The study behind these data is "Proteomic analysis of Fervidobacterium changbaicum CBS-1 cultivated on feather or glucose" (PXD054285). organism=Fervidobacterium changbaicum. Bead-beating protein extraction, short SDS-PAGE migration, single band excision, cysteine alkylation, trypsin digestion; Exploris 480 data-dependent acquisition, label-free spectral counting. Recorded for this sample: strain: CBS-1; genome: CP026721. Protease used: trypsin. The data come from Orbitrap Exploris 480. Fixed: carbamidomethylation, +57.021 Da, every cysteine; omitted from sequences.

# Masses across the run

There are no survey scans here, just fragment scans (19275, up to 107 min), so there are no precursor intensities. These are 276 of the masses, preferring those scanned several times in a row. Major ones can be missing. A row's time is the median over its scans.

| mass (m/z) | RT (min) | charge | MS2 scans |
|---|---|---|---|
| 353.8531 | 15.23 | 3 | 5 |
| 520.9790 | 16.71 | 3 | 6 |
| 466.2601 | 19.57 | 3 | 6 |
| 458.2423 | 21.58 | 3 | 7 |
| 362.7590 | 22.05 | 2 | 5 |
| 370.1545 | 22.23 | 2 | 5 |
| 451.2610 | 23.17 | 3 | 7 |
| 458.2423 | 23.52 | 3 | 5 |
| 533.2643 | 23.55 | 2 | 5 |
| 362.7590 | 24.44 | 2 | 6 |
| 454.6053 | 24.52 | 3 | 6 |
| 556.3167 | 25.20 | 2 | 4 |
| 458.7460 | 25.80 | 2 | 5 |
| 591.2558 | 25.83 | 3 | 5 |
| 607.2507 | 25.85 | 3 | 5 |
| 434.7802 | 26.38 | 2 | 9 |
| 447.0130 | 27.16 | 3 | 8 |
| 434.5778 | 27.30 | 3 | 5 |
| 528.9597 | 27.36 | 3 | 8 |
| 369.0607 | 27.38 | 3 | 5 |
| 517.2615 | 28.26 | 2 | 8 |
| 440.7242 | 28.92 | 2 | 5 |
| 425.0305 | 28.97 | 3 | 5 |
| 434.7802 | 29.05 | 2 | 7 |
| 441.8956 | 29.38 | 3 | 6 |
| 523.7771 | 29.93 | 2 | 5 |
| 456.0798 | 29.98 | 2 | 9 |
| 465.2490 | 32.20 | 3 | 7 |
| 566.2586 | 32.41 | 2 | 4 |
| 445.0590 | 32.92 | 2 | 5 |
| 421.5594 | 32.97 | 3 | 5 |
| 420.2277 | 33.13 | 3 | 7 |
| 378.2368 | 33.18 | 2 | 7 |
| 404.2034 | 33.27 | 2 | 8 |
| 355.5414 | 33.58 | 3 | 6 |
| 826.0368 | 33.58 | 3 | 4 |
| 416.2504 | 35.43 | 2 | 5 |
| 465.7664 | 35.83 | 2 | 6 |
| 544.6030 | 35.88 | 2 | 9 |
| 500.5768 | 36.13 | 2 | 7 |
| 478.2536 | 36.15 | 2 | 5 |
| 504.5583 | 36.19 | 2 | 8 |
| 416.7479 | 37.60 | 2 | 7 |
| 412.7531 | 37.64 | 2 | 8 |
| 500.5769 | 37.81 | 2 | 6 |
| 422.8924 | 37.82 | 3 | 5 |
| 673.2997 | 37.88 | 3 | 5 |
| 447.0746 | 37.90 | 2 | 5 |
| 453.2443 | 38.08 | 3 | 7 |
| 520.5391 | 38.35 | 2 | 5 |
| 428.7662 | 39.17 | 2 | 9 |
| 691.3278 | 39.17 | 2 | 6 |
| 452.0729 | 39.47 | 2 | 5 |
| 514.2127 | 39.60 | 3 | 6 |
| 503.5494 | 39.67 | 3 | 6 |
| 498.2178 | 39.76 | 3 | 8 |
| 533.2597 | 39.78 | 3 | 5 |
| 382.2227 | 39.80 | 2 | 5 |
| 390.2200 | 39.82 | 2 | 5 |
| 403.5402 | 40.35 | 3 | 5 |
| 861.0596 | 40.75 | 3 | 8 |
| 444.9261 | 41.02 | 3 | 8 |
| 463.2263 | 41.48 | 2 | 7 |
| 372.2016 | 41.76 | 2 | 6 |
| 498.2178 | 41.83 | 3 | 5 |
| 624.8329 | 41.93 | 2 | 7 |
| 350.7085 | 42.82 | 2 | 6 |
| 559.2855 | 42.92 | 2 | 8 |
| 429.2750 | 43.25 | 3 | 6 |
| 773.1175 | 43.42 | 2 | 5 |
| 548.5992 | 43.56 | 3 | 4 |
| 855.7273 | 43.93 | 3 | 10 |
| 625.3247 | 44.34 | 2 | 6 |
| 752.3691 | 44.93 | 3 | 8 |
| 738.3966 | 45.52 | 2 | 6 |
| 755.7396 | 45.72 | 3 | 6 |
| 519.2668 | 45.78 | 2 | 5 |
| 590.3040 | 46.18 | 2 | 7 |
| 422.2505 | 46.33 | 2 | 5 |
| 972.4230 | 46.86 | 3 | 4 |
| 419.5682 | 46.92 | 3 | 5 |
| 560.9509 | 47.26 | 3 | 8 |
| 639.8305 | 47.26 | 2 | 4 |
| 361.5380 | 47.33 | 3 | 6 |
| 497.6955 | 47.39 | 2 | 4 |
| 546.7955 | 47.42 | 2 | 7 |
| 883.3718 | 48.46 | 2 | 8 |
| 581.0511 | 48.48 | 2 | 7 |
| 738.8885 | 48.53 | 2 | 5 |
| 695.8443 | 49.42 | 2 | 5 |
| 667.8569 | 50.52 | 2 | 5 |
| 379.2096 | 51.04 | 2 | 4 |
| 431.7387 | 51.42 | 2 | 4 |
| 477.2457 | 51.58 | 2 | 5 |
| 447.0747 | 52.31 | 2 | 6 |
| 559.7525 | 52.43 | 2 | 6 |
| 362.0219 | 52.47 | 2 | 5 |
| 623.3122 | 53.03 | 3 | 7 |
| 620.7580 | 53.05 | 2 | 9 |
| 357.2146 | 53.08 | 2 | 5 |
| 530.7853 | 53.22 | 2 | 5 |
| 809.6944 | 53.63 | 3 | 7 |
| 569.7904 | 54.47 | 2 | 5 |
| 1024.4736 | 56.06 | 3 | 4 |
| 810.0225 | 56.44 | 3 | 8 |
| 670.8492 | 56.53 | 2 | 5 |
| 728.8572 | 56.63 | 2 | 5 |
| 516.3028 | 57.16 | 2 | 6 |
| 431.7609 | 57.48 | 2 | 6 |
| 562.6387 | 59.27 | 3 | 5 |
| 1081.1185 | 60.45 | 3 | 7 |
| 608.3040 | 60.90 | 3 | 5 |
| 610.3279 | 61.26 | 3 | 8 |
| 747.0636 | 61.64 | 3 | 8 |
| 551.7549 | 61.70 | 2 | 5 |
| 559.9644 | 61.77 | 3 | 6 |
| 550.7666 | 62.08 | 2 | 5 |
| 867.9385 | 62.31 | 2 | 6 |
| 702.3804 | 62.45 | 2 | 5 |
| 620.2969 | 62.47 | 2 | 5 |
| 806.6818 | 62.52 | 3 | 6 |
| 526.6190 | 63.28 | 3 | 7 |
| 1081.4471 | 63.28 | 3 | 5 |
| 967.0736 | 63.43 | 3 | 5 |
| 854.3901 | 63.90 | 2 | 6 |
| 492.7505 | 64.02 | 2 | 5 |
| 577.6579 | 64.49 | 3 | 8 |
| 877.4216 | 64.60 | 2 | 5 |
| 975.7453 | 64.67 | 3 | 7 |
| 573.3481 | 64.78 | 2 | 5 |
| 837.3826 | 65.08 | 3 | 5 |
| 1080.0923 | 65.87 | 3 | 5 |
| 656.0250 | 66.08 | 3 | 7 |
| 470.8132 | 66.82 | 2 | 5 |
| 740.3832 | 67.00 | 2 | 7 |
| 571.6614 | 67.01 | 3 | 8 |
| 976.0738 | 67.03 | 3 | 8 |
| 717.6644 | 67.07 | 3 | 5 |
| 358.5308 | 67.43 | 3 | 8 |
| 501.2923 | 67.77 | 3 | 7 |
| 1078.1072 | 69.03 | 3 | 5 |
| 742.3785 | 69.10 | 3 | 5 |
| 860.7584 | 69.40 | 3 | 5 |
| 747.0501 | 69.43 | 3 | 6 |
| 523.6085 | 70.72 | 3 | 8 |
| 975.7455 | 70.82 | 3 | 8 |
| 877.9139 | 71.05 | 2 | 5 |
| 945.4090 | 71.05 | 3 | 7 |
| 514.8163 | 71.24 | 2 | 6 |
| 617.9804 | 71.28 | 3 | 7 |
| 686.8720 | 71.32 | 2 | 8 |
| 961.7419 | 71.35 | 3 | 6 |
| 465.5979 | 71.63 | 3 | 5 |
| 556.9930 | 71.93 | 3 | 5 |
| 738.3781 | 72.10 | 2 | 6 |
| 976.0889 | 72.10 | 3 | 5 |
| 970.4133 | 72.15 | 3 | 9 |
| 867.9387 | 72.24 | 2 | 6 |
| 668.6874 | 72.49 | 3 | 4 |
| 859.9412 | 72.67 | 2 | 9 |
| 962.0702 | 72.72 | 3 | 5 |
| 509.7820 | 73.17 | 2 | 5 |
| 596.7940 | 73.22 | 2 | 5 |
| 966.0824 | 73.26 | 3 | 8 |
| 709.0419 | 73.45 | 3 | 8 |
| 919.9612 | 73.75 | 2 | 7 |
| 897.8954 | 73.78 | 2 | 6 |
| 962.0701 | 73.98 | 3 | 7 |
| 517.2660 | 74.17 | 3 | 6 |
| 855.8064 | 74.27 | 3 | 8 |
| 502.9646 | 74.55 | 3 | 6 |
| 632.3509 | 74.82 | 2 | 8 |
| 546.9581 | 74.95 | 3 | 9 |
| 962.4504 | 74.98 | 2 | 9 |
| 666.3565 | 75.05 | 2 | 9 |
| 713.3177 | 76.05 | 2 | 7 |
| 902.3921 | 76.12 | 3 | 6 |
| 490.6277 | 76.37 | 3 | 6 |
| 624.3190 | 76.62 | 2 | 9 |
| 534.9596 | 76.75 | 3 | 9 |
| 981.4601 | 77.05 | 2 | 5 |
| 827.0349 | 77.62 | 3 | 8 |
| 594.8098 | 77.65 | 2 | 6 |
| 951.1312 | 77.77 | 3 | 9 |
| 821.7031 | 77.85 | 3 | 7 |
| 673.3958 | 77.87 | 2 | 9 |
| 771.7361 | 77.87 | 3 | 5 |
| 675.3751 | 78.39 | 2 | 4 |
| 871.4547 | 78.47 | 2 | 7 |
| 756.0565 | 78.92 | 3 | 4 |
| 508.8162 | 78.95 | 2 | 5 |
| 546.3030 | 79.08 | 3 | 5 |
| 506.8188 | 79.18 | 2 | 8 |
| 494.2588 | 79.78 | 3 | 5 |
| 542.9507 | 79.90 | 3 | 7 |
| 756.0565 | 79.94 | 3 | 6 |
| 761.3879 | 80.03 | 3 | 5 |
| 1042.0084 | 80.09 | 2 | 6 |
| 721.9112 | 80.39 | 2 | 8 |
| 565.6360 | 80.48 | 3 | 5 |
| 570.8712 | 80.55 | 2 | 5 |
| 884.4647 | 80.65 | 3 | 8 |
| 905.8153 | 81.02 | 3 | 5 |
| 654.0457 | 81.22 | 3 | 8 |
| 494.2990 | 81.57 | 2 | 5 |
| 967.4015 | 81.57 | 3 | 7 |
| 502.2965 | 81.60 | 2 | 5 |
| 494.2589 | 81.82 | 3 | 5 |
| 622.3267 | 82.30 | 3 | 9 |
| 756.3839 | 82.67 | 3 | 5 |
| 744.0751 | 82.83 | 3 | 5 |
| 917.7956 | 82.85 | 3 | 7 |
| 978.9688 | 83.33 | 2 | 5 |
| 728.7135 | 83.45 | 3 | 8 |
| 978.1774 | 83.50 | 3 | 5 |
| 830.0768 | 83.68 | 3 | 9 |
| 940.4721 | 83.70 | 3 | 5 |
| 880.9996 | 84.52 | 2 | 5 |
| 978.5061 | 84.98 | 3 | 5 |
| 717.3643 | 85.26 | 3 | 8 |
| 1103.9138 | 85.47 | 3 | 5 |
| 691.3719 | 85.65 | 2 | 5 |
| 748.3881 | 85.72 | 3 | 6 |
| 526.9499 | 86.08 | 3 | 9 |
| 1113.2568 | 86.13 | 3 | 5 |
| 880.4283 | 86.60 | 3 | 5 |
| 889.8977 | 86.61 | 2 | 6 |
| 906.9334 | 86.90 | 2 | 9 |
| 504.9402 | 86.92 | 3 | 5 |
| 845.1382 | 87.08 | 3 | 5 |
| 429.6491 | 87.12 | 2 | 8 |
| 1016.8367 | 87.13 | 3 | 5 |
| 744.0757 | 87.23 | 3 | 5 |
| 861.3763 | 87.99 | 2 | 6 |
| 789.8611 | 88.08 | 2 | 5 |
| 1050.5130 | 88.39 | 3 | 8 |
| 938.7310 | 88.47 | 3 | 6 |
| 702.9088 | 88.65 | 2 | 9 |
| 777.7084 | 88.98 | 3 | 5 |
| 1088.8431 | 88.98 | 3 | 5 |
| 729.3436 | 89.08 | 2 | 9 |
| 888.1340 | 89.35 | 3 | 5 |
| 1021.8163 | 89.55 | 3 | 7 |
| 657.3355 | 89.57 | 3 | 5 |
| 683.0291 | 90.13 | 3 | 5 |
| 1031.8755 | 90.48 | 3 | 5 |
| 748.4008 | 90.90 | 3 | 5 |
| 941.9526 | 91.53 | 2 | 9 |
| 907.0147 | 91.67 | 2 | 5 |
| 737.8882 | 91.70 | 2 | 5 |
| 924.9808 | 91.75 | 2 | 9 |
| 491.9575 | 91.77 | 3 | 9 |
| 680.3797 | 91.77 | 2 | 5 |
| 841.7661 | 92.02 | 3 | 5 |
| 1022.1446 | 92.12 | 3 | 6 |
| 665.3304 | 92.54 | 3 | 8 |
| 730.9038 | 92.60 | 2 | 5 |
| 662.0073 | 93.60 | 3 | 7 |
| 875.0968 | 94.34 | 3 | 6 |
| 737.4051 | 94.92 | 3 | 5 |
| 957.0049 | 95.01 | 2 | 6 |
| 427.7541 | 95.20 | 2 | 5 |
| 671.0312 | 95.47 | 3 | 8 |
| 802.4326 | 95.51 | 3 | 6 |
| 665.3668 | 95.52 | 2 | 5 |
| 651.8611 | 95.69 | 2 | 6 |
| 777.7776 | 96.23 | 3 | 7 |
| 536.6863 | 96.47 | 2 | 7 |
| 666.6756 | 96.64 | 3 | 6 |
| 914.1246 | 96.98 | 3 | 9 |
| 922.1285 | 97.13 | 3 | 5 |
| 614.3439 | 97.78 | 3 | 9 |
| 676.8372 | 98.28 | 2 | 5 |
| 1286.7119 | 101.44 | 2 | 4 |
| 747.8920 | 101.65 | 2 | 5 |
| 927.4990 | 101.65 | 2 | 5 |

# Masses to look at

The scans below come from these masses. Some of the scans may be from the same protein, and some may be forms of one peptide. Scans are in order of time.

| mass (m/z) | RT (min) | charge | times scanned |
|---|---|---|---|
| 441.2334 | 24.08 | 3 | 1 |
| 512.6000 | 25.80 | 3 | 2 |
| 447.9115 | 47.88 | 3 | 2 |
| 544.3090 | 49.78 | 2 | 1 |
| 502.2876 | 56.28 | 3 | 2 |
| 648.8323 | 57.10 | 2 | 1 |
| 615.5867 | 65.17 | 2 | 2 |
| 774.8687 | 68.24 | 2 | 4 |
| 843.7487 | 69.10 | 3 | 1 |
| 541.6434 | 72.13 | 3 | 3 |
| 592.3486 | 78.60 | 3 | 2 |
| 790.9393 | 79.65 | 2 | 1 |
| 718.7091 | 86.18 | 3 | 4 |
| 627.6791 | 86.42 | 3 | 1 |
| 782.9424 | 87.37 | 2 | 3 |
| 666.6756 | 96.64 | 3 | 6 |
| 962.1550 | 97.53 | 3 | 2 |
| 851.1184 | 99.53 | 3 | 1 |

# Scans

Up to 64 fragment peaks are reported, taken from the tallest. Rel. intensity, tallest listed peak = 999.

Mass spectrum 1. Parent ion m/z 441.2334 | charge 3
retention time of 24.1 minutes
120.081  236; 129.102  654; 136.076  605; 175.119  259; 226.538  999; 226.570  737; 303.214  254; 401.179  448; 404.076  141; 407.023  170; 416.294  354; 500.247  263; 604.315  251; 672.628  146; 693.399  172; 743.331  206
Annotated peaks:
- y1 +R, 175.119
- y2 +K, 303.214
- y3 +I, 416.294
- y5 +NY, 693.399
- b3 +RED, 401.179
- b4 +V, 500.247
- b6 +EN, 743.331
- imm(Y), 136.076
Peptide call: REDVENYIKR
Match probability: 0.99

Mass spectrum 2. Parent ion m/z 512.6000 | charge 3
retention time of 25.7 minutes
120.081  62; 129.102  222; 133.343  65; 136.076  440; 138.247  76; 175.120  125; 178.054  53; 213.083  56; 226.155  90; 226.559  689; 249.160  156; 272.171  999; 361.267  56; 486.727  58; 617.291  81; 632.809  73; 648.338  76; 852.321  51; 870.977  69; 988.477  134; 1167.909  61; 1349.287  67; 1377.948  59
Annotated peaks:
- y1 +R, 175.120
- y2 +P, 272.171
- b5, 648.338
- b10^2, 632.809
- a2, 249.160
- int. PK, 226.155
- int. PKEFD, 617.291
- imm(F), 120.081
- imm(Y), 136.076
Peptide call: YLKENPKEFDPR
Match probability: 0.65

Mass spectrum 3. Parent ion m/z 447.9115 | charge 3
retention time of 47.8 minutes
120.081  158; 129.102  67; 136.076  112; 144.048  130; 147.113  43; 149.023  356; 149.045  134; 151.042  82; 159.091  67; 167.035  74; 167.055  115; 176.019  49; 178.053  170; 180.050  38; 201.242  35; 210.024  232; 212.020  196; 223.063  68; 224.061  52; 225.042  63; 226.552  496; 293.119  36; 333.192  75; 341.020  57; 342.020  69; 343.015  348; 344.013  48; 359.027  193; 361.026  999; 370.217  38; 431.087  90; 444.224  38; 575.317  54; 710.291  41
Annotated peaks:
- y1 +K, 147.113
- y2 +W, 333.192
- y4 +LE, 575.317
- b2^2 +KK, 129.102
- y3-18, 444.224
- imm(F), 120.081
- imm(Y), 136.076
- imm(W), 159.091
Peptide call: KKYAEFLEWK
Match probability: 0.90

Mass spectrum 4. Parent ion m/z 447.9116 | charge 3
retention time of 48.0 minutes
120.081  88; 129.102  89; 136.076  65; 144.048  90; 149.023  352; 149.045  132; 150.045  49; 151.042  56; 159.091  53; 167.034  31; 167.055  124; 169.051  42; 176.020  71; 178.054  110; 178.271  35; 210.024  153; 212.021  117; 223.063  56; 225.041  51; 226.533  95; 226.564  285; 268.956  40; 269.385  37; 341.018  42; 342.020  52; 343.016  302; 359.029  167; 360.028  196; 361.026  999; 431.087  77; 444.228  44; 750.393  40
Annotated peaks:
- b2^2 +KK, 129.102
- y3-18, 444.228
- b6-17, 750.393
- imm(F), 120.081
- imm(Y), 136.076
- imm(W), 159.091
Peptide call: KKYAEFLEWK
Match probability: 0.60

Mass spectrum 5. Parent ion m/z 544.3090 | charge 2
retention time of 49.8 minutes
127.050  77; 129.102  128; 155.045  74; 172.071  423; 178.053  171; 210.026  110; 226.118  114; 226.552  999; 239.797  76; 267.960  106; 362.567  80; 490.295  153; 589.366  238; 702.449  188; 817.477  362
Annotated peaks:
- y4, 490.295
- y5 +V, 589.366
- y6 +I, 702.449
- y7 +D, 817.477
- b2 +GN, 172.071
- b2-17, 155.045
Peptide call: GNVDIVLTTR
Match probability: 0.99

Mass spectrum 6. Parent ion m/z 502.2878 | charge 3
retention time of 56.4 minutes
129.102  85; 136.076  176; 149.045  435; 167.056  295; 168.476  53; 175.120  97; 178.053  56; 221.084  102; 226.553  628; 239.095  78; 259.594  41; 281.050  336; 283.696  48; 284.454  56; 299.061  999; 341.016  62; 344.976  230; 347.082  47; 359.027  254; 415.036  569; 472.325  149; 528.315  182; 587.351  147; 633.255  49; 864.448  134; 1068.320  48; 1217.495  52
Annotated peaks:
- y1 +R, 175.120
- y4 +ALI, 472.325
- y5 +D, 587.351
- y7 +NY, 864.448
- b6, 528.315
- imm(Y), 136.076
Peptide call: KAVASAINYDALIR
Match probability: 0.90

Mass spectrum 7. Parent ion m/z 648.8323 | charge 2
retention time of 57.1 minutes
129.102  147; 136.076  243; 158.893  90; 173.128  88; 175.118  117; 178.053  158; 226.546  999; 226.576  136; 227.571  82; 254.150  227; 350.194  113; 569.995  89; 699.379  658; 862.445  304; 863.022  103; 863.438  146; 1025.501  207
Annotated peaks:
- y1 +R, 175.118
- y6, 699.379
- y6^2, 350.194
- y7 +Y, 862.445
- y8 +Y, 1025.501
- b3-18, 254.150
- imm(Y), 136.076
Peptide call: ASLYYPQELGR
Match probability: 0.90

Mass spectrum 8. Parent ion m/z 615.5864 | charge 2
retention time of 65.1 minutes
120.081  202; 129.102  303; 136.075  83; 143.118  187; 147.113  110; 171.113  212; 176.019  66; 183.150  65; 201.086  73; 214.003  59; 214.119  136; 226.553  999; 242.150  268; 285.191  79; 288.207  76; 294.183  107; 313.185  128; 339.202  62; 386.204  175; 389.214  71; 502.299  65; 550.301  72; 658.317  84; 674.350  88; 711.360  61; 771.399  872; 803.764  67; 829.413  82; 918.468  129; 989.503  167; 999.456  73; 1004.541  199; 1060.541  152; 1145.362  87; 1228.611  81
Annotated peaks: no ion series assigned
Peptide call: not identified

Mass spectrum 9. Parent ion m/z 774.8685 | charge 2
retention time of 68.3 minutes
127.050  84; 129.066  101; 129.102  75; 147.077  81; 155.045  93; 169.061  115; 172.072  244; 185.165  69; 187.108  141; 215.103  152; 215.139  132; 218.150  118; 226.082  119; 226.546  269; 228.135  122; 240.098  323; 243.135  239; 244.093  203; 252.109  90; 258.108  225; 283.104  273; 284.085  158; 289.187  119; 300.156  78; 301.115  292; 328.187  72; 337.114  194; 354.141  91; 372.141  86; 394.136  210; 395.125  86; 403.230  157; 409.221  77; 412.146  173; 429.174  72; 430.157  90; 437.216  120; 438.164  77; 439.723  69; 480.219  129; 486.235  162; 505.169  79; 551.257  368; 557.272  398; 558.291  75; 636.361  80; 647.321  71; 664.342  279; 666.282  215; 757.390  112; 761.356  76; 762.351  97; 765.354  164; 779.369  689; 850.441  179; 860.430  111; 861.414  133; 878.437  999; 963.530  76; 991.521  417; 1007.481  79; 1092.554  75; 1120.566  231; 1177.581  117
Annotated peaks: no ion series assigned
Peptide call: no reliable match

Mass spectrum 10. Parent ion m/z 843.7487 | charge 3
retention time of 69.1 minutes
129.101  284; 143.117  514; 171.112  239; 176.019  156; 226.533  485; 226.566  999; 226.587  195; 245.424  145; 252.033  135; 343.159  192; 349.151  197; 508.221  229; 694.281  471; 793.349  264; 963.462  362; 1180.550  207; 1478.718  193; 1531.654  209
Annotated peaks:
- y5, 508.221
- y7 +GE, 694.281
- y8 +V, 793.349
- y10 +GL, 963.462
- b2 +AV, 171.112
- b4 +DG, 343.159
- y1-18, 129.101
- a2, 143.117
- int. SFN, 349.151
Peptide call: AVDGVSFNVYKGETVGLVGESGCGK
Match probability: 0.90

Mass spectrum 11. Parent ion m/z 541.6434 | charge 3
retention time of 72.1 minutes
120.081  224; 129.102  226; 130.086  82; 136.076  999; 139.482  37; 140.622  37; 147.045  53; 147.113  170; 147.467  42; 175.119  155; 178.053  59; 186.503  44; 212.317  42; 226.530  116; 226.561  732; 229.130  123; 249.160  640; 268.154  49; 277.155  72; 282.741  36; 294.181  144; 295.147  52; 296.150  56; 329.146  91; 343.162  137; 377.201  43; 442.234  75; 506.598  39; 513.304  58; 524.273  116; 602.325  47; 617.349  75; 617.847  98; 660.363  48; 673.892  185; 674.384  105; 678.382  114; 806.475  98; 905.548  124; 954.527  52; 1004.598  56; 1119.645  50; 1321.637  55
Annotated peaks:
- y1 +K, 147.113
- y2 +F, 294.181
- y6, 678.382
- y7 +K, 806.475
- y8 +V, 905.548
- y10 +DV, 1119.645
- y11^2 +N, 617.349
- y12^2 +I, 673.892
- b2 +YI, 277.155
- y1-18, 129.102
- y1-17, 130.086
- y6-18, 660.363
- a2, 249.160
- int. NDV, 329.146
- int. IND, 343.162
- imm(F), 120.081
- imm(Y), 136.076
- y11^2 isotope, 617.847
Peptide call: YIINDVVKGEVVFK
Match probability: 0.99

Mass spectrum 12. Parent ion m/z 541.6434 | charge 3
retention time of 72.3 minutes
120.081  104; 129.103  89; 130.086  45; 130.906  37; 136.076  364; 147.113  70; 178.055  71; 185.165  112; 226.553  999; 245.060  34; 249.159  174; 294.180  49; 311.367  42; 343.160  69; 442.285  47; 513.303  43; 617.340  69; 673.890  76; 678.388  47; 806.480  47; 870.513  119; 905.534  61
The same precursor as scan 11 and at about the same time. Shared peaks include that scan's y1, y2, y6, y7, y8, y11^2 and y12^2.
Annotated peaks:
- y1 +K, 147.113
- y2 +F, 294.180
- y6, 678.388
- y7 +K, 806.480
- y8 +V, 905.534
- y11^2 +NDV, 617.340
- y12^2 +I, 673.890
- y1-18, 129.103
- y1-17, 130.086
- a2, 249.159
- int. IND, 343.160
- imm(F), 120.081
- imm(Y), 136.076
Peptide call: YIINDVVKGEVVFK
Match probability: 0.99

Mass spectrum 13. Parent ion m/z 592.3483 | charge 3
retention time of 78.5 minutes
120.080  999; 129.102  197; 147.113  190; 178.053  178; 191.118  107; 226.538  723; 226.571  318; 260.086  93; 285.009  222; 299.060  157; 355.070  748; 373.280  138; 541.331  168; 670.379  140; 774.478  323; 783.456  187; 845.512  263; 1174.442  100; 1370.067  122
Annotated peaks:
- y1 +K, 147.113
- y3 +LI, 373.280
- y7, 774.478
- y8 +A, 845.512
- b5, 541.331
- b6 +E, 670.379
- b7 +L, 783.456
- y1-18, 129.102
- imm(F), 120.080
Peptide call: LEKGIELFASNSILIK
Match probability: 0.90

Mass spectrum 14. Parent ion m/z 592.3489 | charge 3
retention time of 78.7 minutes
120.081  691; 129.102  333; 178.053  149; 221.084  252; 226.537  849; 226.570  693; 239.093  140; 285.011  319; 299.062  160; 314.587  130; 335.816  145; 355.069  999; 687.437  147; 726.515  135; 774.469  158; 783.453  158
Annotated peaks:
- y6, 687.437
- y7 +S, 774.469
- b7, 783.453
- y1-18, 129.102
- imm(F), 120.081
Peptide call: LEKGIELFASNSILIK
Match probability: 0.60

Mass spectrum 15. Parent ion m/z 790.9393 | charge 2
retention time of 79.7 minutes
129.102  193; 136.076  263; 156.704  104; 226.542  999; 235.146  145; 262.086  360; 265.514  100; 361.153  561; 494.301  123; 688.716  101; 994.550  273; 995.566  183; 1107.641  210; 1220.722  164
Annotated peaks:
- y4, 494.301
- y10, 994.550
- y11 +L, 1107.641
- y12 +L, 1220.722
- b2 +M(ox)N, 262.086
- b3 +V, 361.153
- y1-18, 129.102
- imm(Y), 136.076
Peptide call: M(ox)NVLLGVSSGIAIYK
Match probability: 0.90

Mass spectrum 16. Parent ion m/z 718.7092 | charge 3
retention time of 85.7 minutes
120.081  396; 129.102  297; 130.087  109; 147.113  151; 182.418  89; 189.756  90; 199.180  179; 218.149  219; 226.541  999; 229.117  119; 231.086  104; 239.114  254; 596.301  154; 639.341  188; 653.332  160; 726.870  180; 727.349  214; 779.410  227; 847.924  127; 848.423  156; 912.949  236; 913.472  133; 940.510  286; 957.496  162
Annotated peaks:
- y1 +K, 147.113
- y2 +A, 218.149
- b8, 940.510
- b10^2 +HN, 596.301
- b11^2 +N, 653.332
- b12^2 +F, 726.870
- b14^2 +LE, 847.924
- y1-18, 129.102
- y1-17, 130.087
- imm(F), 120.081
- b14^2 isotope, 848.423
Peptide call: RLSFFFAAHNNFLEEIAK
Match probability: 0.90
Source protein: Methylmalonyl-CoA mutase (CBS1_07760, A0ABX5QT30)

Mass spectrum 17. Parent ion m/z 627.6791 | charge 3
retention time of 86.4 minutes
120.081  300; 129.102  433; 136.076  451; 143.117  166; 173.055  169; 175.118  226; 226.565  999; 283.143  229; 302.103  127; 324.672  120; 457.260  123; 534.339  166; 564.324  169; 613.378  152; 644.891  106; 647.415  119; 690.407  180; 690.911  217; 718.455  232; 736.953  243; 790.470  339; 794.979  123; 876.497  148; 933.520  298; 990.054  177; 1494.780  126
Annotated peaks:
- y1 +R, 175.118
- y4 +FLV, 534.339
- y5 +I, 647.415
- y6 +A, 718.455
- y11^2, 690.407
- y13^2 +SI, 790.470
- b2 +GD, 173.055
- b3 +E, 302.103
- b13, 1494.780
- imm(F), 120.081
- imm(Y), 136.076
- y11^2 isotope, 690.911
Peptide call: GDESITRYQIAIFLVR
Match probability: 0.99

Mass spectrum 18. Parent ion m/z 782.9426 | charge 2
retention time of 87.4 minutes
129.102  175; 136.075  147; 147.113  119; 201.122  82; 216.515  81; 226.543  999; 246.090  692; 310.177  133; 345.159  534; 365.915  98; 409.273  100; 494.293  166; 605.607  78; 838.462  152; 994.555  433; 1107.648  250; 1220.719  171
Against scan 15, the neutral mass is about 15.99 Da lighter. Shared peaks include that scan's y4, y10, y11 and y12. Shifted by that mass: that scan's b2 to 246.090, b3 to 345.159.
Annotated peaks:
- y1 +K, 147.113
- y2 +Y, 310.177
- y4 +AI, 494.293
- y8, 838.462
- y10 +GV, 994.555
- y11 +L, 1107.648
- y12 +L, 1220.719
- b2 +MN, 246.090
- b3 +V, 345.159
- y1-18, 129.102
- imm(Y), 136.075
Peptide call: MNVLLGVSSGIAIYK
Match probability: 0.99

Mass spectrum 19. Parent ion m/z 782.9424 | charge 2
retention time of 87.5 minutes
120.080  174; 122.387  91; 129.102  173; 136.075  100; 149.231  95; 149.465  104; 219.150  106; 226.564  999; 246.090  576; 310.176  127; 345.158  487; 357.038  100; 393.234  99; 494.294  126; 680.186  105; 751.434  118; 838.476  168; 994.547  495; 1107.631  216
Same precursor as scan 18 and at about the same time. Recurring here: that scan's b2, b3, y2, y4, y8, y10 and y11.
Annotated peaks:
- y2 +YK, 310.176
- y4 +AI, 494.294
- y7 +SGI, 751.434
- y8 +S, 838.476
- y10 +GV, 994.547
- y11 +L, 1107.631
- b2 +MN, 246.090
- b3 +V, 345.158
- y1-18, 129.102
- imm(Y), 136.075
Peptide call: MNVLLGVSSGIAIYK
Match probability: 0.99

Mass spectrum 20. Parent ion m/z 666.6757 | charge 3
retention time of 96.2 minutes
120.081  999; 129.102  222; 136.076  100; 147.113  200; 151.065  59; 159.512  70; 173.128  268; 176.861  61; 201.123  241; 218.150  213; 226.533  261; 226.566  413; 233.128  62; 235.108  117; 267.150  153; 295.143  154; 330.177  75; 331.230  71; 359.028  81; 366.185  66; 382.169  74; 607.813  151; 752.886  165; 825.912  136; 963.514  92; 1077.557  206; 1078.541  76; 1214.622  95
Annotated peaks:
- y1 +K, 147.113
- y2 +A, 218.150
- y3 +I, 331.230
- y8, 963.514
- y9 +N, 1077.557
- y10 +H, 1214.622
- y10^2, 607.813
- y14^2, 825.912
- b2 +LS, 201.123
- y1-18, 129.102
- b3-18, 330.177
- a2, 173.128
- int. SF, 235.108
- int. FF-28, 267.150
- int. FF, 295.143
- imm(F), 120.081
Peptide call: LSFFFAAHNNFLEEIAK
Match probability: 0.99
Source protein: Methylmalonyl-CoA mutase (CBS1_07760, A0ABX5QT30)

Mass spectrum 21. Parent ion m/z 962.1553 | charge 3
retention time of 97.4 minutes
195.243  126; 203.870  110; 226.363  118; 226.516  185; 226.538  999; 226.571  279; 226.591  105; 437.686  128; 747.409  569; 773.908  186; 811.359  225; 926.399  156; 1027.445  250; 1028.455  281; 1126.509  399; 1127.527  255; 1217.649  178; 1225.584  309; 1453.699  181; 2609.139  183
Annotated peaks:
- y6, 811.359
- y7 +D, 926.399
- y8 +T, 1027.445
- y9 +V, 1126.509
- y10 +V, 1225.584
- y12 +DI, 1453.699
- b7, 747.409
- b13, 1217.649
- b16^2 +TLD, 773.908
- y8 isotope, 1028.455
Peptide call: RAFASTLPTSGGATLDIVVTDAYESWR
Match probability: 0.90

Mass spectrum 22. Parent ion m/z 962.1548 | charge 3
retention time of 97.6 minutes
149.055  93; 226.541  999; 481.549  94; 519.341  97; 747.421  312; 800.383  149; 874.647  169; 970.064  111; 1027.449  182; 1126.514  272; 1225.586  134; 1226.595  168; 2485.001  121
The same precursor as scan 21 and at about the same time. Recurring here: that scan's b7, y8, y9 and y10.
Annotated peaks:
- y8, 1027.449
- y9 +V, 1126.514
- y10 +V, 1225.586
- b7, 747.421
- y10 isotope, 1226.595
Peptide call: RAFASTLPTSGGATLDIVVTDAYESWR
Match probability: 0.60

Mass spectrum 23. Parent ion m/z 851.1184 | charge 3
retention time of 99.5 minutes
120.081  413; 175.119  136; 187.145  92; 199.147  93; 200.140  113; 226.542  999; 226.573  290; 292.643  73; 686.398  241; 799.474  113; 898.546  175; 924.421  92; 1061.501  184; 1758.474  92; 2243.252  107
Annotated peaks:
- y1 +R, 175.119
- y7, 686.398
- y8 +I, 799.474
- y9 +V, 898.546
- a2, 200.140
- imm(F), 120.081
Peptide call: NLEETLSIFGEYGTVVIGGLAVNR
Match probability: 0.60

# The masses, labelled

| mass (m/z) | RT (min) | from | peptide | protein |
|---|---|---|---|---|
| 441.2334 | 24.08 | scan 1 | REDVENYIKR | - |
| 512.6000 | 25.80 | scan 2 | YLKENPKEFDPR (uncertain) | - |
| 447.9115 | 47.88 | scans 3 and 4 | KKYAEFLEWK | - |
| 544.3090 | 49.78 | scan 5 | GNVDIVLTTR | - |
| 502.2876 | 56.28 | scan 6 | KAVASAINYDALIR | - |
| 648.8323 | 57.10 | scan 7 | ASLYYPQELGR | - |
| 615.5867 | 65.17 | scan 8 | unknown | - |
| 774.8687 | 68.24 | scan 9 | unknown | - |
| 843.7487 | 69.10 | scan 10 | AVDGVSFNVYKGETVGLVGESGCGK | - |
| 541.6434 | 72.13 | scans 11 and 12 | YIINDVVKGEVVFK | - |
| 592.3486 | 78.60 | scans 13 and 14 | LEKGIELFASNSILIK | - |
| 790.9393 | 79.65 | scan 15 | M(ox)NVLLGVSSGIAIYK | - |
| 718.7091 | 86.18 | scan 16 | RLSFFFAAHNNFLEEIAK | Methylmalonyl-CoA mutase (A0ABX5QT30) |
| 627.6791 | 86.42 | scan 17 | GDESITRYQIAIFLVR | - |
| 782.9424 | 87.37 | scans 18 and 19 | MNVLLGVSSGIAIYK | - |
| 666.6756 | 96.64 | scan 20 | LSFFFAAHNNFLEEIAK | Methylmalonyl-CoA mutase (A0ABX5QT30) |
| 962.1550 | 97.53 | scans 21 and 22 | RAFASTLPTSGGATLDIVVTDAYESWR | - |
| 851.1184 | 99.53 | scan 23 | NLEETLSIFGEYGTVVIGGLAVNR (uncertain) | - |

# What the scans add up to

- Scans 16 and 20: 2 peptides of Methylmalonyl-CoA mutase (CBS1_07760, A0ABX5QT30). These scans cover residues 277-294 of its 554 residues.